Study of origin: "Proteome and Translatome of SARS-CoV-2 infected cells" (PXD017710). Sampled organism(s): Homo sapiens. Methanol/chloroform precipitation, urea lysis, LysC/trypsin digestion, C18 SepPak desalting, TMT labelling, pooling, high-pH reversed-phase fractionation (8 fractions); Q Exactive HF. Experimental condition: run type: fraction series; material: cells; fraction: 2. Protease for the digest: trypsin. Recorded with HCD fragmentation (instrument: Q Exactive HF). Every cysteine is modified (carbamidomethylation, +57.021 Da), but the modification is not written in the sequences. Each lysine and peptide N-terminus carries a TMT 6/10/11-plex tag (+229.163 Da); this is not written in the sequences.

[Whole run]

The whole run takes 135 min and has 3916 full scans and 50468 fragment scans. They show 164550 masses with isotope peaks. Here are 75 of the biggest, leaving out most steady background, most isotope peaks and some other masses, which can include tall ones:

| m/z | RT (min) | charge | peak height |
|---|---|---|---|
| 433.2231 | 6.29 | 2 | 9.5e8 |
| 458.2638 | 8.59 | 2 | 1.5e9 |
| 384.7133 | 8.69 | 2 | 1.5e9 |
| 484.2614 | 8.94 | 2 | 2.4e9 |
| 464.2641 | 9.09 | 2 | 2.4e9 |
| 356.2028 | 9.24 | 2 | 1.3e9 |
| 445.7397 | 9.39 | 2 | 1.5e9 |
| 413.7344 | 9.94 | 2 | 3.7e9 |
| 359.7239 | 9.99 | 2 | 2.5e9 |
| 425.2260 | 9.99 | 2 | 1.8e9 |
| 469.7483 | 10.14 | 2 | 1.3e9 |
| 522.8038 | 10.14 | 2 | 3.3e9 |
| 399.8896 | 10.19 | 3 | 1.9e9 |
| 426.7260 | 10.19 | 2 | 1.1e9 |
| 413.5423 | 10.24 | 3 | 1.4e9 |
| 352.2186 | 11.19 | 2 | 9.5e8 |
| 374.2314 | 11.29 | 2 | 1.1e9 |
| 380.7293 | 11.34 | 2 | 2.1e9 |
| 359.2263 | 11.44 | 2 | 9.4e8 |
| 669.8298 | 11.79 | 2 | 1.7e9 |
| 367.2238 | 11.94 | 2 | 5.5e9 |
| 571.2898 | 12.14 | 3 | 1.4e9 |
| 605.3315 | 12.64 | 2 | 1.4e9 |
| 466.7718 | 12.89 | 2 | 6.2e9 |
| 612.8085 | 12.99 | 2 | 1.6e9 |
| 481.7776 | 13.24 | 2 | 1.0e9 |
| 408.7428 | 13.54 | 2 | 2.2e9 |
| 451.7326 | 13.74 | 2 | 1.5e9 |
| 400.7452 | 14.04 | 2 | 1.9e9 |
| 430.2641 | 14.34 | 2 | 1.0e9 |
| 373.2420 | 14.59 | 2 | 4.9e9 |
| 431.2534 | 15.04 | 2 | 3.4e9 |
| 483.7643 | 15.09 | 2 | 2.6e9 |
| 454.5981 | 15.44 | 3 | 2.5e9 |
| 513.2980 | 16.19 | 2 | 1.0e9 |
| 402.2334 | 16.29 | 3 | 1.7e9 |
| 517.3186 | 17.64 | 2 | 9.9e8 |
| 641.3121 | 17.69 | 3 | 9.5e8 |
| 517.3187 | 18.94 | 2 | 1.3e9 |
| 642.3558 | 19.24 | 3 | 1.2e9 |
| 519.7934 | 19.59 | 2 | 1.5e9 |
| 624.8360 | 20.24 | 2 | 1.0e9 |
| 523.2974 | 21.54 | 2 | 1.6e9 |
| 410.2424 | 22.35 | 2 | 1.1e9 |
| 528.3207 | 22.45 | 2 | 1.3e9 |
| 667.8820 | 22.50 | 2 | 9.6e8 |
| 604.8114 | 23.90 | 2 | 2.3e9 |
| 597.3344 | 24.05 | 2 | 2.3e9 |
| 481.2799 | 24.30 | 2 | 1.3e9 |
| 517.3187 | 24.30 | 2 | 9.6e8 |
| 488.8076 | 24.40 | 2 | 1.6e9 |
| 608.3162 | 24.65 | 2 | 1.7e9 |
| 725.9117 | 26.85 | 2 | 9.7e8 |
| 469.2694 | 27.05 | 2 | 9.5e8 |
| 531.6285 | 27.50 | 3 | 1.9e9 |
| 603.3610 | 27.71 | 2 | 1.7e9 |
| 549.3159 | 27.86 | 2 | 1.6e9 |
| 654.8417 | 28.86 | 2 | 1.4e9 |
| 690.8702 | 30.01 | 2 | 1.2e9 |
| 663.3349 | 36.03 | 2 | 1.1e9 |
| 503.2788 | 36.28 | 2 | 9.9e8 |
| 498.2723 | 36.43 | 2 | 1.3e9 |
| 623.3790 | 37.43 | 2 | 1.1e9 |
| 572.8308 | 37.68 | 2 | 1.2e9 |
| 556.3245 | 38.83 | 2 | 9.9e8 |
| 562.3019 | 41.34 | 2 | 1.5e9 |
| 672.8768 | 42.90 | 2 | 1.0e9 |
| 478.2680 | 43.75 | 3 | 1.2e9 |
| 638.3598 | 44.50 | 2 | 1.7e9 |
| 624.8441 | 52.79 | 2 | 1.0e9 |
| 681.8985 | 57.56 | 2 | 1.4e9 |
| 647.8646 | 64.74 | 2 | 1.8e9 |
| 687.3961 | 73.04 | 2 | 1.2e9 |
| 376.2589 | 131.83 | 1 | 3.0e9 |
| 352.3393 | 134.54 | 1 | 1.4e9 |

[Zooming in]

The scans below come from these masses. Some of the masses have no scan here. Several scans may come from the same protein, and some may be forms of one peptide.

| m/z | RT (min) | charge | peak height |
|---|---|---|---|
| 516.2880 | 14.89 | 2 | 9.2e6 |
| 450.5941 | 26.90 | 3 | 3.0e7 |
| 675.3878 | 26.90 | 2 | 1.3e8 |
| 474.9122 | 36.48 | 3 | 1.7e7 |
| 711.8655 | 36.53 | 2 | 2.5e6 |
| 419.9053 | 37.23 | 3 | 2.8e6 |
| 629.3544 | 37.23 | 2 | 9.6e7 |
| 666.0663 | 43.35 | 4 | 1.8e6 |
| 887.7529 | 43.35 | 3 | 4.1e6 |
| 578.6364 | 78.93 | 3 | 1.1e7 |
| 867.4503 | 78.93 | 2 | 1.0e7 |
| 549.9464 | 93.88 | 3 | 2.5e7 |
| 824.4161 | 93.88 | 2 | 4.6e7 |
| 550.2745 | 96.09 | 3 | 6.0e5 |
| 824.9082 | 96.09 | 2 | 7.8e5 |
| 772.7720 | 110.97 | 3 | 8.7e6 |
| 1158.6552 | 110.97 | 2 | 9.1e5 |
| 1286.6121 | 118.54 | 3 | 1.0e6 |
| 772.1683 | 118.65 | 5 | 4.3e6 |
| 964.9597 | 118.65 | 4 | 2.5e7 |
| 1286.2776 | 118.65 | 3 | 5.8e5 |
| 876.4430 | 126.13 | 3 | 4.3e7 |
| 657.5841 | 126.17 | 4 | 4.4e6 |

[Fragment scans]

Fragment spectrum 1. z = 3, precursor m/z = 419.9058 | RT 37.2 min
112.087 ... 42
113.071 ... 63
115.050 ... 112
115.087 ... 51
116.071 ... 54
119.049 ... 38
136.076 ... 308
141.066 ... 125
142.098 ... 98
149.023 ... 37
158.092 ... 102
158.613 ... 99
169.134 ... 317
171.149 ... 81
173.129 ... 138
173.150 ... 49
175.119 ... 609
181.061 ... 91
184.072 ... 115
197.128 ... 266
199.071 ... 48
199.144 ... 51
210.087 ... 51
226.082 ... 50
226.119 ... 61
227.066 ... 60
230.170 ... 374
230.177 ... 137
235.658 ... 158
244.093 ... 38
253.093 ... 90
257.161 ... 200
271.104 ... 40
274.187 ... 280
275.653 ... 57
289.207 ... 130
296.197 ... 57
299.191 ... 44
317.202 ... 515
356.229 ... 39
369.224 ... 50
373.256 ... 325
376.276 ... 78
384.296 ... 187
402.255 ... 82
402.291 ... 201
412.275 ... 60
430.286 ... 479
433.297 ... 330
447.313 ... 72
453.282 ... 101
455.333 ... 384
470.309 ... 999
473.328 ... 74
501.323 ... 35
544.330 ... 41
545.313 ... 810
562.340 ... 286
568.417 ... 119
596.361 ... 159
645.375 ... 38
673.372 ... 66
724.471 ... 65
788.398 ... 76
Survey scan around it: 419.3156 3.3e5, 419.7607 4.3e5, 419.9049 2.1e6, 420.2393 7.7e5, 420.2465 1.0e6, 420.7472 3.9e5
Assignments: {"112.087": "imm R-NH3", "158.092": "y1-NH3", "169.134": "int PV-CO", "171.149": "int VV-CO", "175.119": "y1", "197.128": "int PV", "199.144": "int VV", "230.170": "cleaved tag", "235.658": "y4²⁺", "244.093": "int DQ", "257.161": "y2-NH3", "274.187": "y2", "289.207": "a1", "296.197": "int PVV", "317.202": "b1", "356.229": "y3-NH3", "373.256": "y3", "402.291": "a2", "412.275": "b2-H2O", "430.286": "b2", "453.282": "y4-NH3", "470.309": "y4", "545.313": "b3", "645.375": "a4", "673.372": "b4", "788.398": "b5"}
Proposed sequence: SLDQDPVVR, probability 0.99

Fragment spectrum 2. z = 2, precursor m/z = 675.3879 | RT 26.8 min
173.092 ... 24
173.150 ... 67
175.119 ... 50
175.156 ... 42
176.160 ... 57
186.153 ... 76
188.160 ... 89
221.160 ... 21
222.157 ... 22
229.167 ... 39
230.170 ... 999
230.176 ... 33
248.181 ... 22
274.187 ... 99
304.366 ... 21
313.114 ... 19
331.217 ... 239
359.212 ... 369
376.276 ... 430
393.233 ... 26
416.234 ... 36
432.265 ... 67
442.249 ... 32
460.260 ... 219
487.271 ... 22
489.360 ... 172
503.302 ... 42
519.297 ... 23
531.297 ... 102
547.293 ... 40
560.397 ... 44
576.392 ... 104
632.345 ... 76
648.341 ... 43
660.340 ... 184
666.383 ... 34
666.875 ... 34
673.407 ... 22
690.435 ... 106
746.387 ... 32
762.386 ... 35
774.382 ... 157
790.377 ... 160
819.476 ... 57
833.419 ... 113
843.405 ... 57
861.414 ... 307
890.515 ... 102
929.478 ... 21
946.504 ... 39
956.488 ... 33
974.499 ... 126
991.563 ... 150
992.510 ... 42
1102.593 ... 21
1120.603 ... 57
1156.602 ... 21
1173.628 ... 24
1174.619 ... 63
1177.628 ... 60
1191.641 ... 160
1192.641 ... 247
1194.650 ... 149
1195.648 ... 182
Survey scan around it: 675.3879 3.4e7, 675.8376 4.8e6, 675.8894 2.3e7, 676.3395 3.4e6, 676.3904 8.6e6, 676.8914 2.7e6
Assignments: {"173.092": "int TA", "230.170": "cleaved tag", "331.217": "a1", "359.212": "b1", "376.276": "y1", "432.265": "a2", "442.249": "b2-H2O", "460.260": "b2", "489.360": "y2", "503.302": "a3", "531.297": "b3", "576.392": "y3", "632.345": "a4", "660.340": "b4", "666.383": "p-H2O²⁺", "666.875": "p-NH3²⁺", "673.407": "y4-NH3", "690.435": "y4", "746.387": "a5", "774.382": "b5", "819.476": "y5", "833.419": "a6", "843.405": "b6-H2O", "861.414": "b6", "890.515": "y6", "946.504": "a7", "956.488": "b7-H2O", "974.499": "b7", "991.563": "y7"}
Proposed sequence: ETAENSLK, probability 0.99

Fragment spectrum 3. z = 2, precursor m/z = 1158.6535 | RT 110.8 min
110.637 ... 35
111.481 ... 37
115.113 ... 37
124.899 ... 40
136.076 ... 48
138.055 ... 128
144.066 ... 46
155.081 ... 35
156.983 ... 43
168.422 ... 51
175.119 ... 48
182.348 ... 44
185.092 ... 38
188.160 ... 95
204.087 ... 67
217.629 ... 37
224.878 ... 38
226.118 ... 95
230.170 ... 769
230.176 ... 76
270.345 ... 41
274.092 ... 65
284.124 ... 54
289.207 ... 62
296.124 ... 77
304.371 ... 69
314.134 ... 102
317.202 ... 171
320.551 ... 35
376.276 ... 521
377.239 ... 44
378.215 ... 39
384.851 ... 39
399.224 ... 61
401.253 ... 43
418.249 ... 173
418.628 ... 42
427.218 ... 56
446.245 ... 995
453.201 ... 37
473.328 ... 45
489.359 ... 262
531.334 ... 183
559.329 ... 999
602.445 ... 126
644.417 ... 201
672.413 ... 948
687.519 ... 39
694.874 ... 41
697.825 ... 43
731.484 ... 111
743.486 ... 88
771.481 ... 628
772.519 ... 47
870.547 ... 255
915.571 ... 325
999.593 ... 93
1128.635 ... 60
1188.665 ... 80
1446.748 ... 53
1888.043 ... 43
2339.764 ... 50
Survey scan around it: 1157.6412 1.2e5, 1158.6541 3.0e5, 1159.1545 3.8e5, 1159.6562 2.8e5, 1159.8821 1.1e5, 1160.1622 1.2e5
Assignments: {"185.092": "int PS", "230.170": "cleaved tag", "289.207": "a1", "296.124": "int SEP-H2O", "314.134": "int SEP", "317.202": "b1", "376.276": "y1", "418.249": "a2", "427.218": "int PSEL", "446.245": "b2", "489.359": "y2", "531.334": "a3", "559.329": "b3", "602.445": "y3", "644.417": "a4", "672.413": "b4", "731.484": "y4", "743.486": "a5", "771.481": "b5", "870.547": "b6", "915.571": "y6", "999.593": "b7", "1128.635": "b8", "1188.665": "y9", "1446.748": "y11"}
Proposed sequence: SELIVVEEGSEPSELIK, probability 0.99

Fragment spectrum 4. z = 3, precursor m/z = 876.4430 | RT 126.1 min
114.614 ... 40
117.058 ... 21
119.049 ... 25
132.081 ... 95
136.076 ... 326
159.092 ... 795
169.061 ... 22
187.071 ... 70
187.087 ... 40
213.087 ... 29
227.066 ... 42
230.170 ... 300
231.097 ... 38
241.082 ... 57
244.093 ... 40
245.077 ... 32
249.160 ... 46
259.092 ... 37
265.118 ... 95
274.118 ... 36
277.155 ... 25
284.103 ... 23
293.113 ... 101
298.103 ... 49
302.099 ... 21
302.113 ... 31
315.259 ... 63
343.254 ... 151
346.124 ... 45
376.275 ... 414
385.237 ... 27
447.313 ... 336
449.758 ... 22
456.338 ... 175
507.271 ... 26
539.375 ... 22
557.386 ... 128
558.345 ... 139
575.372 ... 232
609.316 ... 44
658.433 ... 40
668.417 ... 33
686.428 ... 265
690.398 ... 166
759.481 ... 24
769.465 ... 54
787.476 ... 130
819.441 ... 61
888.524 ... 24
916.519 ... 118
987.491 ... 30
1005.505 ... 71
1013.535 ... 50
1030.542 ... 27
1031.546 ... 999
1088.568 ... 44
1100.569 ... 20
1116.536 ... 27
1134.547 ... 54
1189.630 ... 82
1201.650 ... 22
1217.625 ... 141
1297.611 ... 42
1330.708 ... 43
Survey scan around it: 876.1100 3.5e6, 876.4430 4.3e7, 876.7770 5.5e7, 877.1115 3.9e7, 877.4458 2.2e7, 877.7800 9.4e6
Assignments: {"136.076": "imm Y", "159.092": "imm W", "169.061": "int EG-H2O", "187.071": "int EG", "213.087": "int TE-H2O", "227.066": "int ED-H2O", "230.170": "cleaved tag", "231.097": "int TE", "241.082": "int EE-H2O", "244.093": "int DQ", "245.077": "int ED", "249.160": "int LY-CO", "259.092": "int EE", "265.118": "int YE-CO", "274.118": "int DW-CO", "277.155": "int LY", "293.113": "int YE", "302.099": "int GED", "302.113": "int DW", "315.259": "a1", "343.254": "b1", "346.124": "int TED", "376.275": "y1", "447.313": "y2", "456.338": "b2", "539.375": "b3-H2O", "557.386": "b3", "558.345": "y3-NH3", "575.372": "y3", "658.433": "a4", "668.417": "b4-H2O", "686.428": "b4", "690.398": "y4", "759.481": "a5", "769.465": "b5-H2O", "787.476": "b5", "819.441": "y5", "888.524": "a6", "916.519": "b6", "987.491": "y7-H2O", "1005.505": "y7", "1013.535": "b7-H2O", "1031.546": "b7", "1116.536": "y8-H2O", "1134.547": "y8", "1189.630": "a8", "1217.625": "b8", "1297.611": "y9", "1330.708": "b9"}
Proposed sequence: LLTETEDWLYEEGEDQAK, probability 0.99

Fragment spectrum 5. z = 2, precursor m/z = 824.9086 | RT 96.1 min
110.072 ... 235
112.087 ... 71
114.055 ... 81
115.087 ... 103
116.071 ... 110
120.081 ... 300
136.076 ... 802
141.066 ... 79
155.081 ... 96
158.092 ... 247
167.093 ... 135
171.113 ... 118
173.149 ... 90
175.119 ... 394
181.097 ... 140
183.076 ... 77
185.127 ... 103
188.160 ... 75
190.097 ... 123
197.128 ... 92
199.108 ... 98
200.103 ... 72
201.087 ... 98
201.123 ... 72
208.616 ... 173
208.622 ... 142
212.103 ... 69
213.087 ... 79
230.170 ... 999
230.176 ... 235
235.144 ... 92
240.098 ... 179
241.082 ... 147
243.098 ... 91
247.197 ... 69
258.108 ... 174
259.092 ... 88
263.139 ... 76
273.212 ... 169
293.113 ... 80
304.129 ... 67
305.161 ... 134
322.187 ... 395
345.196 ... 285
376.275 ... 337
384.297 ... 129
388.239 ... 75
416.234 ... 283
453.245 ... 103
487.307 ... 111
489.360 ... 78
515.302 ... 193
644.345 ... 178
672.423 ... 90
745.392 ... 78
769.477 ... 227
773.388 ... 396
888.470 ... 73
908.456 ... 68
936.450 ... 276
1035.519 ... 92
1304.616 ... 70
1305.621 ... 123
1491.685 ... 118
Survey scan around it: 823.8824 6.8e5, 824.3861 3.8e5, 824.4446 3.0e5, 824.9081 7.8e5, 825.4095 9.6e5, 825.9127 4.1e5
Assignments: {"112.087": "imm R-NH3", "120.081": "imm F", "136.076": "imm Y", "158.092": "y1-NH3", "175.119": "y1", "230.170": "cleaved tag", "305.161": "y2-NH3", "322.187": "y2", "345.196": "b1", "388.239": "a2", "416.234": "b2", "487.307": "a3", "515.302": "b3", "644.345": "b4", "745.392": "a5", "773.388": "b5", "908.456": "a6", "936.450": "b6", "1035.519": "b7", "1304.616": "y10"}
Proposed sequence: N(deam)AVEEYVYEFR, probability 0.99

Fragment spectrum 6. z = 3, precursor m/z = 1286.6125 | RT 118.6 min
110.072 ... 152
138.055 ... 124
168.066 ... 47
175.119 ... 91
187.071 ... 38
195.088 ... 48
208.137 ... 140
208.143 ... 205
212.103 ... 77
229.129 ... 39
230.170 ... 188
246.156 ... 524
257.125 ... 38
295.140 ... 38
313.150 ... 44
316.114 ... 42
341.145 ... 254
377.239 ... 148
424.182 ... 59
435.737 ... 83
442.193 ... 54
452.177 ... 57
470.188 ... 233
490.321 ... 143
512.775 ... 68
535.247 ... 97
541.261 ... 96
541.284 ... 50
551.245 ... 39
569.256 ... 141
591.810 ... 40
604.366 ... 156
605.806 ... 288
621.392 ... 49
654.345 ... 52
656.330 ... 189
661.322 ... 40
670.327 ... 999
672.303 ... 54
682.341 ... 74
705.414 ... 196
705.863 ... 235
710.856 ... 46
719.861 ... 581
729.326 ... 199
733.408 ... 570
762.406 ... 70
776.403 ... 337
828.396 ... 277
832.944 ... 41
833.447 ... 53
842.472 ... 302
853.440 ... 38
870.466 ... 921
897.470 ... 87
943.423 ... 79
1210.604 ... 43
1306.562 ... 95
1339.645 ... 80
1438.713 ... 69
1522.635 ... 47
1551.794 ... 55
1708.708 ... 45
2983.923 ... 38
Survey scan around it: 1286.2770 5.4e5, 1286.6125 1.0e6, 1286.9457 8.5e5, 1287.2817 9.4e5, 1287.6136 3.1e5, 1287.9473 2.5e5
Assignments: {"110.072": "imm H", "175.119": "y1", "187.071": "int GE", "195.088": "int GH", "212.103": "int PGG", "229.129": "y2-NH3", "230.170": "cleaved tag", "246.156": "y2", "257.125": "int QAG", "316.114": "int GEE", "341.145": "int PGGE", "377.239": "b1", "435.737": "b5²⁺", "470.188": "int PGGEE", "490.321": "b2", "512.775": "b7²⁺", "535.247": "y5", "541.284": "b8²⁺", "569.256": "int PGGEEV", "604.366": "b3", "605.806": "b9²⁺", "661.322": "b10-H2O²⁺", "670.327": "b10²⁺", "672.303": "y6", "705.414": "a4", "710.856": "b11-H2O²⁺", "719.861": "b11²⁺", "729.326": "y7", "733.408": "b4", "776.403": "b12²⁺", "828.396": "y8", "832.944": "b13²⁺", "833.447": "b13²⁺ isotope", "842.472": "a5", "853.440": "b5-NH3", "870.466": "b5", "897.470": "b14²⁺", "943.423": "y9", "1210.604": "b9", "1306.562": "y12", "1339.645": "b10", "1438.713": "b11", "1522.635": "y14", "1551.794": "b12", "1708.708": "y16"}
Proposed sequence: FLNEHPGGEEVLLEQAGVDASESFEDVGHSSDAR isolated at M+1, probability 0.99

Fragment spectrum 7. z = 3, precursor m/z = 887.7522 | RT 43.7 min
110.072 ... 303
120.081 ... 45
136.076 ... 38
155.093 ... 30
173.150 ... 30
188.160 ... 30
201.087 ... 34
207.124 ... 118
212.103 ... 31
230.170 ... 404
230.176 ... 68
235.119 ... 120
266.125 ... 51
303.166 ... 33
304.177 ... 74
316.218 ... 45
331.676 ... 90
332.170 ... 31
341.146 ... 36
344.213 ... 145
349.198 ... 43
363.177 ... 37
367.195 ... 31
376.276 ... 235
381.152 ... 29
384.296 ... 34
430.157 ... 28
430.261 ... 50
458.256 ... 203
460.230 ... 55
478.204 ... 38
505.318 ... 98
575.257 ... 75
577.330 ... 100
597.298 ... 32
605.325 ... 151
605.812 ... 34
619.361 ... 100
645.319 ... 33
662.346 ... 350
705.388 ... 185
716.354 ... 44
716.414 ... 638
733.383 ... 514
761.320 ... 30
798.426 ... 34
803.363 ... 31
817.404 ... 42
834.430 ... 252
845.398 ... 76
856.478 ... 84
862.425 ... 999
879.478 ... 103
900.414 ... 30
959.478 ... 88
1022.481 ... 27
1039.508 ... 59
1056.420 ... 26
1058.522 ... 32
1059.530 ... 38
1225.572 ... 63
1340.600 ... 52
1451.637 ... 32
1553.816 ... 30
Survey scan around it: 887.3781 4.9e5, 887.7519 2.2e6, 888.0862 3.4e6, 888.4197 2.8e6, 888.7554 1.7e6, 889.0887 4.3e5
Assignments: {"110.072": "imm H", "120.081": "imm F", "136.076": "imm Y", "201.087": "int AE", "207.124": "int PH-CO", "212.103": "int PN", "230.170": "cleaved tag", "235.119": "int PH", "266.125": "int HQ", "316.218": "a1", "332.170": "int PPH", "341.146": "int PNE", "344.213": "b1", "363.177": "int PHQ", "376.276": "y1", "381.152": "int HQN(deam)", "430.157": "int QN(deam)GE", "430.261": "a2", "458.256": "b2", "460.230": "int PPHQ", "478.204": "int PHQN(deam)", "505.318": "y2", "575.257": "int PPHQN(deam)", "577.330": "a3", "597.298": "b9²⁺", "605.325": "b3", "619.361": "y3", "645.319": "b4-NH3", "662.346": "b4", "705.388": "a5", "716.354": "b5-NH3", "716.414": "y4", "733.383": "b5", "803.363": "y11²⁺", "834.430": "a6", "845.398": "b6-NH3", "862.425": "b6", "879.478": "y5", "900.414": "y13²⁺", "959.478": "b7", "1022.481": "y6-NH3", "1039.508": "y6", "1225.572": "y8", "1340.600": "y9", "1451.637": "y10-NH3"}
Proposed sequence: NNFGAEPPHQN(deam)GECYPNEK, probability 0.99

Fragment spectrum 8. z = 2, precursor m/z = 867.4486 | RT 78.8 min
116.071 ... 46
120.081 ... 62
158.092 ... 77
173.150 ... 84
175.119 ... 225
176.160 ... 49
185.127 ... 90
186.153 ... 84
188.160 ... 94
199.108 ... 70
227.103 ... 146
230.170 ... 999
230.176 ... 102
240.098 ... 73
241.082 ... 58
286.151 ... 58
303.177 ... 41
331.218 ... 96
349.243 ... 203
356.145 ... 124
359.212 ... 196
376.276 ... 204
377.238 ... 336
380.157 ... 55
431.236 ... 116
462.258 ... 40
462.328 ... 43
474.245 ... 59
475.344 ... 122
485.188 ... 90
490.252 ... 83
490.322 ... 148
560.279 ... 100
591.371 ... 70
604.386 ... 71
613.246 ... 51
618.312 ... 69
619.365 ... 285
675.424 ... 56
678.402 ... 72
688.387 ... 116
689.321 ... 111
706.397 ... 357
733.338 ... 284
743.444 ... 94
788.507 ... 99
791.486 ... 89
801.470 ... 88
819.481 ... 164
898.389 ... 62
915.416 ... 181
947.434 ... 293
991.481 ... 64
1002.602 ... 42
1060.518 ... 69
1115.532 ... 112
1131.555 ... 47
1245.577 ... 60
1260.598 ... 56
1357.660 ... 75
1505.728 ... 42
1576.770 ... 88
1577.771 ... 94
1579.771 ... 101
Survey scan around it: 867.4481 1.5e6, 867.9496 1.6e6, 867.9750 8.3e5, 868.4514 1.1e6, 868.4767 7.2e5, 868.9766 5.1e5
Assignments: {"120.081": "imm F", "158.092": "y1-NH3", "175.119": "y1", "230.170": "cleaved tag", "286.151": "y2-NH3", "303.177": "y2", "349.243": "a1", "356.145": "int PEE", "377.238": "b1", "431.236": "y3", "462.328": "a2", "485.188": "int PEEE", "490.322": "b2", "560.279": "y4", "591.371": "a3", "613.246": "int PEEEQ", "619.365": "b3", "678.402": "a4", "688.387": "b4-H2O", "689.321": "y5", "706.397": "b4", "791.486": "a5", "801.470": "b5-H2O", "819.481": "b5", "898.389": "y7-NH3", "915.416": "y7", "1115.532": "y9", "1357.660": "y11"}
Proposed sequence: FLESLPEEEQQR, probability 0.99

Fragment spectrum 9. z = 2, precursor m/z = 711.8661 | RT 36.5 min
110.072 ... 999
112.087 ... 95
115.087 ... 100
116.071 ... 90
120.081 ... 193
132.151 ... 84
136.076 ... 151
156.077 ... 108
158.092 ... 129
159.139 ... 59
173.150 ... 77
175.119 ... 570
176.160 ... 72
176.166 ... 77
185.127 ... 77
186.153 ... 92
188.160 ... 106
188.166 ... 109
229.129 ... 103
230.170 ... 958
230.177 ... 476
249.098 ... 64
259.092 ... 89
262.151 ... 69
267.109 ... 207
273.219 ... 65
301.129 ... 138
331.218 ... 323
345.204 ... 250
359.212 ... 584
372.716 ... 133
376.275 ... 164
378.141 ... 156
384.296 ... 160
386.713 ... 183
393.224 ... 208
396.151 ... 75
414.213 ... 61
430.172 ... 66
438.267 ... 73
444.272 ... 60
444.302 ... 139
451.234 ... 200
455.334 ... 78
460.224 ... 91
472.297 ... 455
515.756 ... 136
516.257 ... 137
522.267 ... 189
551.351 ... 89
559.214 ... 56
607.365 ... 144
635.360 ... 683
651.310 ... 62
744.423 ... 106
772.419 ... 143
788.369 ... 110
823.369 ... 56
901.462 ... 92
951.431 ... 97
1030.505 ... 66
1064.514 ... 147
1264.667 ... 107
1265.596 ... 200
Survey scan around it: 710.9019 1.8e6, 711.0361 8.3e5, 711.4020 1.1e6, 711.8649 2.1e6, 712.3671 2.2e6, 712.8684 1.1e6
Assignments: {"110.072": "imm H", "112.087": "imm R-NH3", "120.081": "imm F", "136.076": "imm Y", "158.092": "y1-NH3", "175.119": "y1", "229.129": "y2-NH3", "230.170": "cleaved tag", "249.098": "int HE-H2O", "259.092": "int EE", "267.109": "int HE", "301.129": "int YH", "331.218": "a1", "359.212": "b1", "378.141": "int HEE-H2O", "386.713": "b4²⁺", "393.224": "y3", "396.151": "int HEE", "414.213": "int LYH", "430.172": "int YHE", "444.302": "a2", "451.234": "b5²⁺", "472.297": "b2", "515.756": "b6²⁺", "516.257": "b6²⁺ isotope", "522.267": "y4", "559.214": "int YHEE", "607.365": "a3", "635.360": "b3", "651.310": "y5", "744.423": "a4", "772.419": "b4", "788.369": "y6", "901.462": "b5", "951.431": "y7", "1030.505": "b6", "1064.514": "y8"}
Proposed sequence: ELYHEEFAR, probability 0.99

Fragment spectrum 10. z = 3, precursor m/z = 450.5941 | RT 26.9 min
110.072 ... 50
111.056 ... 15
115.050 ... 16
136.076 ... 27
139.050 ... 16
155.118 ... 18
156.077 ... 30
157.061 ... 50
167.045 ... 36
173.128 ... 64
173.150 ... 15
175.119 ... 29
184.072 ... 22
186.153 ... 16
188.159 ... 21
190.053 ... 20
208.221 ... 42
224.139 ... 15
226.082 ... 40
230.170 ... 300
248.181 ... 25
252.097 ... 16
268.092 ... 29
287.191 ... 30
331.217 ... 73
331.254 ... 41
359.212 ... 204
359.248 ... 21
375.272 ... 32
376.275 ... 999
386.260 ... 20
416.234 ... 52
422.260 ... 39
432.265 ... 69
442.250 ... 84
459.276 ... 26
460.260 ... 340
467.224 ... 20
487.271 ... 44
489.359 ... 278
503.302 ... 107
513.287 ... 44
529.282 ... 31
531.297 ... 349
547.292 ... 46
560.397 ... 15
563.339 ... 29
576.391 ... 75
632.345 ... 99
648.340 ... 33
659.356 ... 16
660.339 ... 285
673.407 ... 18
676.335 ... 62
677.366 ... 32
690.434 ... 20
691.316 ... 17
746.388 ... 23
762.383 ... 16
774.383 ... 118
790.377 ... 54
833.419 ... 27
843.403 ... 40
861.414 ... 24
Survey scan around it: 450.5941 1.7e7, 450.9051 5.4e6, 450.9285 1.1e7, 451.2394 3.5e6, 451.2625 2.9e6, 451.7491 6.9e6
Same neutral mass as scan 2, at another charge and at about the same time. Shared peaks include scan 2's b3, b4, b5, b6, y1, y2, y3 and y4.
Assignments: {"230.170": "cleaved tag", "331.217": "a1", "359.212": "b1", "359.248": "y1-NH3", "376.275": "y1", "432.265": "a2", "442.250": "b2-H2O", "460.260": "b2", "489.359": "y2", "503.302": "a3", "513.287": "b3-H2O", "531.297": "b3", "576.391": "y3", "632.345": "a4", "660.339": "b4", "673.407": "y4-NH3", "690.434": "y4", "746.388": "a5", "774.383": "b5", "833.419": "a6", "843.403": "b6-H2O", "861.414": "b6"}
Proposed sequence: ETAENSLK, probability 0.99

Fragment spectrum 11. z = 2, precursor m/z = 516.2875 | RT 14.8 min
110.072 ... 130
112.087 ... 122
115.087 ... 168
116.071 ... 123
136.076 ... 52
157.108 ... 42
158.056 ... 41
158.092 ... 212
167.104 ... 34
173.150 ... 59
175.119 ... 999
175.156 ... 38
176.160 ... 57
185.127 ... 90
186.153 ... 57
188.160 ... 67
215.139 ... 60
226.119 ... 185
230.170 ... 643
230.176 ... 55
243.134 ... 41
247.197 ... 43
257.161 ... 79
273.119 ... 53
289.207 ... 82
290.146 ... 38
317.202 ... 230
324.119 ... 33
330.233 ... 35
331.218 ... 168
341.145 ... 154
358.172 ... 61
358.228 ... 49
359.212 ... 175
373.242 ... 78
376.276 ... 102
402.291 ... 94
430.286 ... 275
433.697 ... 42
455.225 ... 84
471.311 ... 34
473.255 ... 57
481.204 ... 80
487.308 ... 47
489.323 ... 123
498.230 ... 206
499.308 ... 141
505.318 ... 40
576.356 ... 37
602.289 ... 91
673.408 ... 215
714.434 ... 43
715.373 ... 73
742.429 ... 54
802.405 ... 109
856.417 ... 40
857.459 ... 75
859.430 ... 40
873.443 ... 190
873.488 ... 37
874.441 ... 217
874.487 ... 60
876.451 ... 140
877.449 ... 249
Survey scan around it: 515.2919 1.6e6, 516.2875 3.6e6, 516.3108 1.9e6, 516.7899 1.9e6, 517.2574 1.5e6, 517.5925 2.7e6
Assignments: {"112.087": "imm R-NH3", "157.108": "y1-H2O", "158.092": "y1-NH3", "175.119": "y1", "230.170": "cleaved tag", "273.119": "y2-NH3", "289.207": "a1", "290.146": "y2", "317.202": "b1", "341.145": "int PQD", "402.291": "a2", "430.286": "b2", "489.323": "a3", "498.230": "y4-NH3", "499.308": "b3-H2O", "602.289": "y5", "714.434": "a5", "715.373": "y6", "742.429": "b5", "857.459": "b6"}
Proposed sequence: SLSPQDR, probability 0.85

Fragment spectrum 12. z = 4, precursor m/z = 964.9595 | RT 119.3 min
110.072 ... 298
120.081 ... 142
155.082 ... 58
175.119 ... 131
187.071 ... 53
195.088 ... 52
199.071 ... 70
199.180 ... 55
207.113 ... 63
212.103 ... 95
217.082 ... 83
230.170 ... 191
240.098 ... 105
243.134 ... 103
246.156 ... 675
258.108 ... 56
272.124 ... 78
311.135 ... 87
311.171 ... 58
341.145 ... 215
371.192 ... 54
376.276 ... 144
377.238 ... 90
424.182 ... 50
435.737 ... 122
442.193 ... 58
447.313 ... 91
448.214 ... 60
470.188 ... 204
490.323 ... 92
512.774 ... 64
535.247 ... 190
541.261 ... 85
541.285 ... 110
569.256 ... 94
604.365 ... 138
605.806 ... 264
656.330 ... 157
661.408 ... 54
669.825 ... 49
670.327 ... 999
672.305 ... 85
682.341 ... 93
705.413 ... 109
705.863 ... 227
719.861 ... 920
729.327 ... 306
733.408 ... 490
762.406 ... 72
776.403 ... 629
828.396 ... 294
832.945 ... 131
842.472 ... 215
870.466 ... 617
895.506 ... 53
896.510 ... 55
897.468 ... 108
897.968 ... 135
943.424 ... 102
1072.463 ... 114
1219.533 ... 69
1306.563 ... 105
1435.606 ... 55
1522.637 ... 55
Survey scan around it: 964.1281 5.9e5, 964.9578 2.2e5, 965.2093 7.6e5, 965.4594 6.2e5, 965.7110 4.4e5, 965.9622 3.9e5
Assignments: {"110.072": "imm H", "120.081": "imm F", "155.082": "int PG", "175.119": "y1", "187.071": "int GE", "195.088": "int GH", "199.071": "int SE-H2O", "212.103": "int PGG", "217.082": "int SE", "230.170": "cleaved tag", "240.098": "int EQ-H2O", "243.134": "int LE", "246.156": "y2", "258.108": "int EQ", "272.124": "int GVD", "341.145": "int PGGE", "371.192": "int LEQ", "377.238": "b1", "435.737": "b5²⁺", "448.214": "y4", "470.188": "int PGGEE", "490.323": "b2", "512.774": "b7²⁺", "535.247": "y5", "541.285": "b8²⁺", "569.256": "int PGGEEV", "604.365": "b3", "605.806": "b9²⁺", "670.327": "b10²⁺", "672.305": "y6", "705.413": "a4", "719.861": "b11²⁺", "729.327": "y7", "733.408": "b4", "776.403": "b12²⁺", "828.396": "y8", "832.945": "b13²⁺", "842.472": "a5", "870.466": "b5", "897.468": "b14²⁺", "897.968": "b14²⁺ isotope", "943.424": "y9", "1072.463": "y10", "1219.533": "y11", "1306.563": "y12", "1435.606": "y13", "1522.637": "y14"}
Proposed sequence: FLNEHPGGEEVLLEQAGVDASESFEDVGHSSDAR, probability 0.99

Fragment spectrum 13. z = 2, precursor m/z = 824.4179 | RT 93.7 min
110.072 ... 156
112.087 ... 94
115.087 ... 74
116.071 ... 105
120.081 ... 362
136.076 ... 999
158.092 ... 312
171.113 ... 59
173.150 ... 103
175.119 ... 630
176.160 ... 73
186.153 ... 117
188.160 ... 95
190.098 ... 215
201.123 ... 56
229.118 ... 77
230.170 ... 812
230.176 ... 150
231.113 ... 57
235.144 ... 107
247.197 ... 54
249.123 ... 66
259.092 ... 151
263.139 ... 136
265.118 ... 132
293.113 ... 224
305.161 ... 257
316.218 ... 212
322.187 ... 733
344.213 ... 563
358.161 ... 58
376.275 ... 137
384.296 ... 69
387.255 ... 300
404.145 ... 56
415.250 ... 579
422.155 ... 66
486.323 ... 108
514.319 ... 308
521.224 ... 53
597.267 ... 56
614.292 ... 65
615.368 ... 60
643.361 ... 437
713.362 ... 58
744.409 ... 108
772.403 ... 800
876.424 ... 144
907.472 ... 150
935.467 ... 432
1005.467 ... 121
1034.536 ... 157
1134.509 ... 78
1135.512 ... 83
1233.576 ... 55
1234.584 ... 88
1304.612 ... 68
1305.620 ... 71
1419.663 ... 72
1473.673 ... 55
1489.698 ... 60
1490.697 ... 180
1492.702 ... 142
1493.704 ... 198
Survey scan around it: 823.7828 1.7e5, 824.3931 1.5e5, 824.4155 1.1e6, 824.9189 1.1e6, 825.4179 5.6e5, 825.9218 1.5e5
Against scan 5, the neutral mass is about 0.98 Da lighter. Recurring here: scan 5's y1, y2 and y10. Moved by the same mass: that scan's b1 to 344.213, b2 to 415.250, b3 to 514.319, b4 to 643.361, b5 to 772.403.
Assignments: {"112.087": "imm R-NH3", "120.081": "imm F", "136.076": "imm Y", "158.092": "y1-NH3", "171.113": "int AV", "175.119": "y1", "201.123": "int VE-CO", "229.118": "int VE", "230.170": "cleaved tag", "235.144": "int YV-CO", "259.092": "int EE", "263.139": "int YV", "265.118": "int EY-CO", "293.113": "int EY", "305.161": "y2-NH3", "316.218": "a1", "322.187": "y2", "344.213": "b1", "358.161": "int VEE", "387.255": "a2", "404.145": "int EEY-H2O", "415.250": "b2", "422.155": "int EEY", "486.323": "a3", "514.319": "b3", "521.224": "int VEEY", "597.267": "y4-NH3", "614.292": "y4", "615.368": "a4", "643.361": "b4", "713.362": "y5", "744.409": "a5", "772.403": "b5", "876.424": "y6", "907.472": "a6", "935.467": "b6", "1005.467": "y7", "1034.536": "b7", "1134.509": "y8", "1135.512": "y8 isotope", "1233.576": "y9", "1304.612": "y10", "1305.620": "y10 isotope"}
Proposed sequence: NAVEEYVYEFR, probability 0.99

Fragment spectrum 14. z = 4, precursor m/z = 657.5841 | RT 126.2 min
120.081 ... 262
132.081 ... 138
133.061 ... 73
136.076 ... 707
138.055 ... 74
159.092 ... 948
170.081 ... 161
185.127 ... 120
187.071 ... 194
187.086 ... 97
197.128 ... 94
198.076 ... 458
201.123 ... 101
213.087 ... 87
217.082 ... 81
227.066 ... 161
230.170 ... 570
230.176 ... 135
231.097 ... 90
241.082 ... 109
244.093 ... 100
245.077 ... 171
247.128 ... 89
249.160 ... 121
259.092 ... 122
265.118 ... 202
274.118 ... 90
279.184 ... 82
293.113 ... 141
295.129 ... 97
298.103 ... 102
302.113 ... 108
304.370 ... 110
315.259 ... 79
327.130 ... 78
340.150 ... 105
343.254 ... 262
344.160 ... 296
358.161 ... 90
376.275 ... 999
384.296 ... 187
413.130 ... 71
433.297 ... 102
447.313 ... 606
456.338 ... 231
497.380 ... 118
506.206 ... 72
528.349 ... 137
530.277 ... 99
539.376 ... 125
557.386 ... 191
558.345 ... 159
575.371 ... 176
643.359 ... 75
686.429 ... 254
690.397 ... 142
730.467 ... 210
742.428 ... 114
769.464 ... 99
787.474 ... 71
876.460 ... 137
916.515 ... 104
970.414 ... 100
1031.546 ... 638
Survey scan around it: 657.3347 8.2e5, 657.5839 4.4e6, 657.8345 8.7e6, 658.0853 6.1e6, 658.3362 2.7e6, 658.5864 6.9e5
The same neutral mass as scan 4, at another charge and at about the same time. Recurring here: scan 4's b4, b5, b6, b7, y1, y2, y3 and y4.
Assignments: {"136.076": "imm Y", "159.092": "imm W", "187.071": "int EG", "213.087": "int TE-H2O", "217.082": "int ED-CO", "227.066": "int ED-H2O", "230.170": "cleaved tag", "231.097": "int TE", "241.082": "int EE-H2O", "244.093": "int DQ", "245.077": "int ED", "259.092": "int EE", "265.118": "int YE-CO", "274.118": "int DW-CO", "293.113": "int YE", "302.113": "int DW", "315.259": "a1", "343.254": "b1", "376.275": "y1", "447.313": "y2", "456.338": "b2", "539.376": "b3-H2O", "557.386": "b3", "558.345": "y3-NH3", "575.371": "y3", "686.429": "b4", "690.397": "y4", "769.464": "b5-H2O", "787.474": "b5", "876.460": "y6", "916.515": "b6", "1031.546": "b7"}
Proposed sequence: LLTETEDWLYEEGEDQAK, probability 0.99

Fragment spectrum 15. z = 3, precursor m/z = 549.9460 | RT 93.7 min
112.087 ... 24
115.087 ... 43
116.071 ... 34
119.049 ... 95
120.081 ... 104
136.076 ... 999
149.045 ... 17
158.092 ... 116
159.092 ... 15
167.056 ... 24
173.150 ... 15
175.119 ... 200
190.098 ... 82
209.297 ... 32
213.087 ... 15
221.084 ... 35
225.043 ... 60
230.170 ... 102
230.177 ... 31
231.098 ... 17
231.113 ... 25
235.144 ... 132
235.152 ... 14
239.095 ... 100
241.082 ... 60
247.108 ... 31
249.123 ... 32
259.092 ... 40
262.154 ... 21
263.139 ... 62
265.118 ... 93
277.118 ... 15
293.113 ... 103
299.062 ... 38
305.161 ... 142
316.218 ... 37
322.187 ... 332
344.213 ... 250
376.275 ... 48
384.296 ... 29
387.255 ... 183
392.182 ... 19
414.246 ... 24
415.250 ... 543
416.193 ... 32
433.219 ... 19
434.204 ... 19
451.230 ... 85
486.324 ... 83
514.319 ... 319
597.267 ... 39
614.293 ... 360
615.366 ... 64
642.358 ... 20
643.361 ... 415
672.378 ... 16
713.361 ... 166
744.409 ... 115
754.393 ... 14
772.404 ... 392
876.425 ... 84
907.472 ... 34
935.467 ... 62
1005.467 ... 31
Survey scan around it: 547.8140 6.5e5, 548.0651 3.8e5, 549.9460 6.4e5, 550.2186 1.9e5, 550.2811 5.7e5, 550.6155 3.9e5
The same neutral mass as scan 13, at another charge and at about the same time. Recurring here: scan 13's b5, b6, y1, y2, y4, y5, y6 and y7.
Assignments: {"112.087": "imm R-NH3", "120.081": "imm F", "136.076": "imm Y", "158.092": "y1-NH3", "175.119": "y1", "230.170": "cleaved tag", "231.098": "int EE-CO", "235.144": "int YV-CO", "241.082": "int EE-H2O", "249.123": "int EF-CO", "259.092": "int EE", "263.139": "int YV", "265.118": "int EY-CO", "277.118": "int EF", "293.113": "int EY", "305.161": "y2-NH3", "316.218": "a1", "322.187": "y2", "344.213": "b1", "387.255": "a2", "392.182": "int EYV", "415.250": "b2", "433.219": "y3-H2O", "434.204": "y3-NH3", "451.230": "y3", "486.324": "a3", "514.319": "b3", "597.267": "y4-NH3", "614.293": "y4", "615.366": "a4", "643.361": "b4", "713.361": "y5", "744.409": "a5", "754.393": "b5-H2O", "772.404": "b5", "876.425": "y6", "907.472": "a6", "935.467": "b6", "1005.467": "y7"}
Proposed sequence: NAVEEYVYEFR, probability 0.99

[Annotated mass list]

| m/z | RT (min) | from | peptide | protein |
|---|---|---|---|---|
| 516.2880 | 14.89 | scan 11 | SLSPQDR | UBTF |
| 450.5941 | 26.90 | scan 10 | ETAENSLK | HSPH1 |
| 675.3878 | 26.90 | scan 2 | ETAENSLK | HSPH1 |
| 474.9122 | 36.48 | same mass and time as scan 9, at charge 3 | ELYHEEFAR | SCIN |
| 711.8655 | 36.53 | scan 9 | ELYHEEFAR | SCIN |
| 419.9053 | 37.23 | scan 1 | SLDQDPVVR | HSPH1 |
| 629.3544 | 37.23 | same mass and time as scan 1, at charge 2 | SLDQDPVVR | HSPH1 |
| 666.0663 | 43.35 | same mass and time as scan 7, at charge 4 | NNFGAEPPHQN(deam)GECYPNEK | HSPH1 |
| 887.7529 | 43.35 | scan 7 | NNFGAEPPHQN(deam)GECYPNEK | HSPH1 |
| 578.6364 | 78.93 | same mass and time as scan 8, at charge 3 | FLESLPEEEQQR | UBTF |
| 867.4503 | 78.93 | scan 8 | FLESLPEEEQQR | UBTF |
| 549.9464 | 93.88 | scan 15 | NAVEEYVYEFR | HSPH1 |
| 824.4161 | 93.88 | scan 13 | NAVEEYVYEFR | HSPH1 |
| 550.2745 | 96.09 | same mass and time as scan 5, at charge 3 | N(deam)AVEEYVYEFR | HSPH1 |
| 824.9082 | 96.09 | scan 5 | N(deam)AVEEYVYEFR | HSPH1 |
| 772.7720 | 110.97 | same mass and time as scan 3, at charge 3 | SELIVVEEGSEPSELIK | SCIN |
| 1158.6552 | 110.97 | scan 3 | SELIVVEEGSEPSELIK | SCIN |
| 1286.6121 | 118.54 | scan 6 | FLNEHPGGEEVLLEQAGVDASESFEDVGHSSDAR isolated at M+1 | CYB5B |
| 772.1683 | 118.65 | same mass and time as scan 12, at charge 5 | FLNEHPGGEEVLLEQAGVDASESFEDVGHSSDAR | CYB5B |
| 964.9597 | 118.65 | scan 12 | FLNEHPGGEEVLLEQAGVDASESFEDVGHSSDAR | CYB5B |
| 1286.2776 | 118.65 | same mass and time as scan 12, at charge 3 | FLNEHPGGEEVLLEQAGVDASESFEDVGHSSDAR | CYB5B |
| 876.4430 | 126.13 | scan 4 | LLTETEDWLYEEGEDQAK | HSPH1 |
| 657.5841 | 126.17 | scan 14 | LLTETEDWLYEEGEDQAK | HSPH1 |

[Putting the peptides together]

- Scans 1, 2, 4, 5, 7, 10, 13, 14 and 15: 5 peptides of Heat shock protein 105 kDa (HSPH1, Q92598). These scans cover residues 127-134, 636-646, 668-685, 773-781 and 832-850 of its 858 residues.
- Scans 3 and 9: 2 peptides of Scinderin (SCIN, Q9Y6U3). These scans cover residues 4-12 and 206-222 of its 715 residues.
- Scans 8 and 11: 2 peptides of Nucleolar transcription factor 1 (UBTF, P17480). These scans cover residues 361-372 and 636-642 of its 764 residues.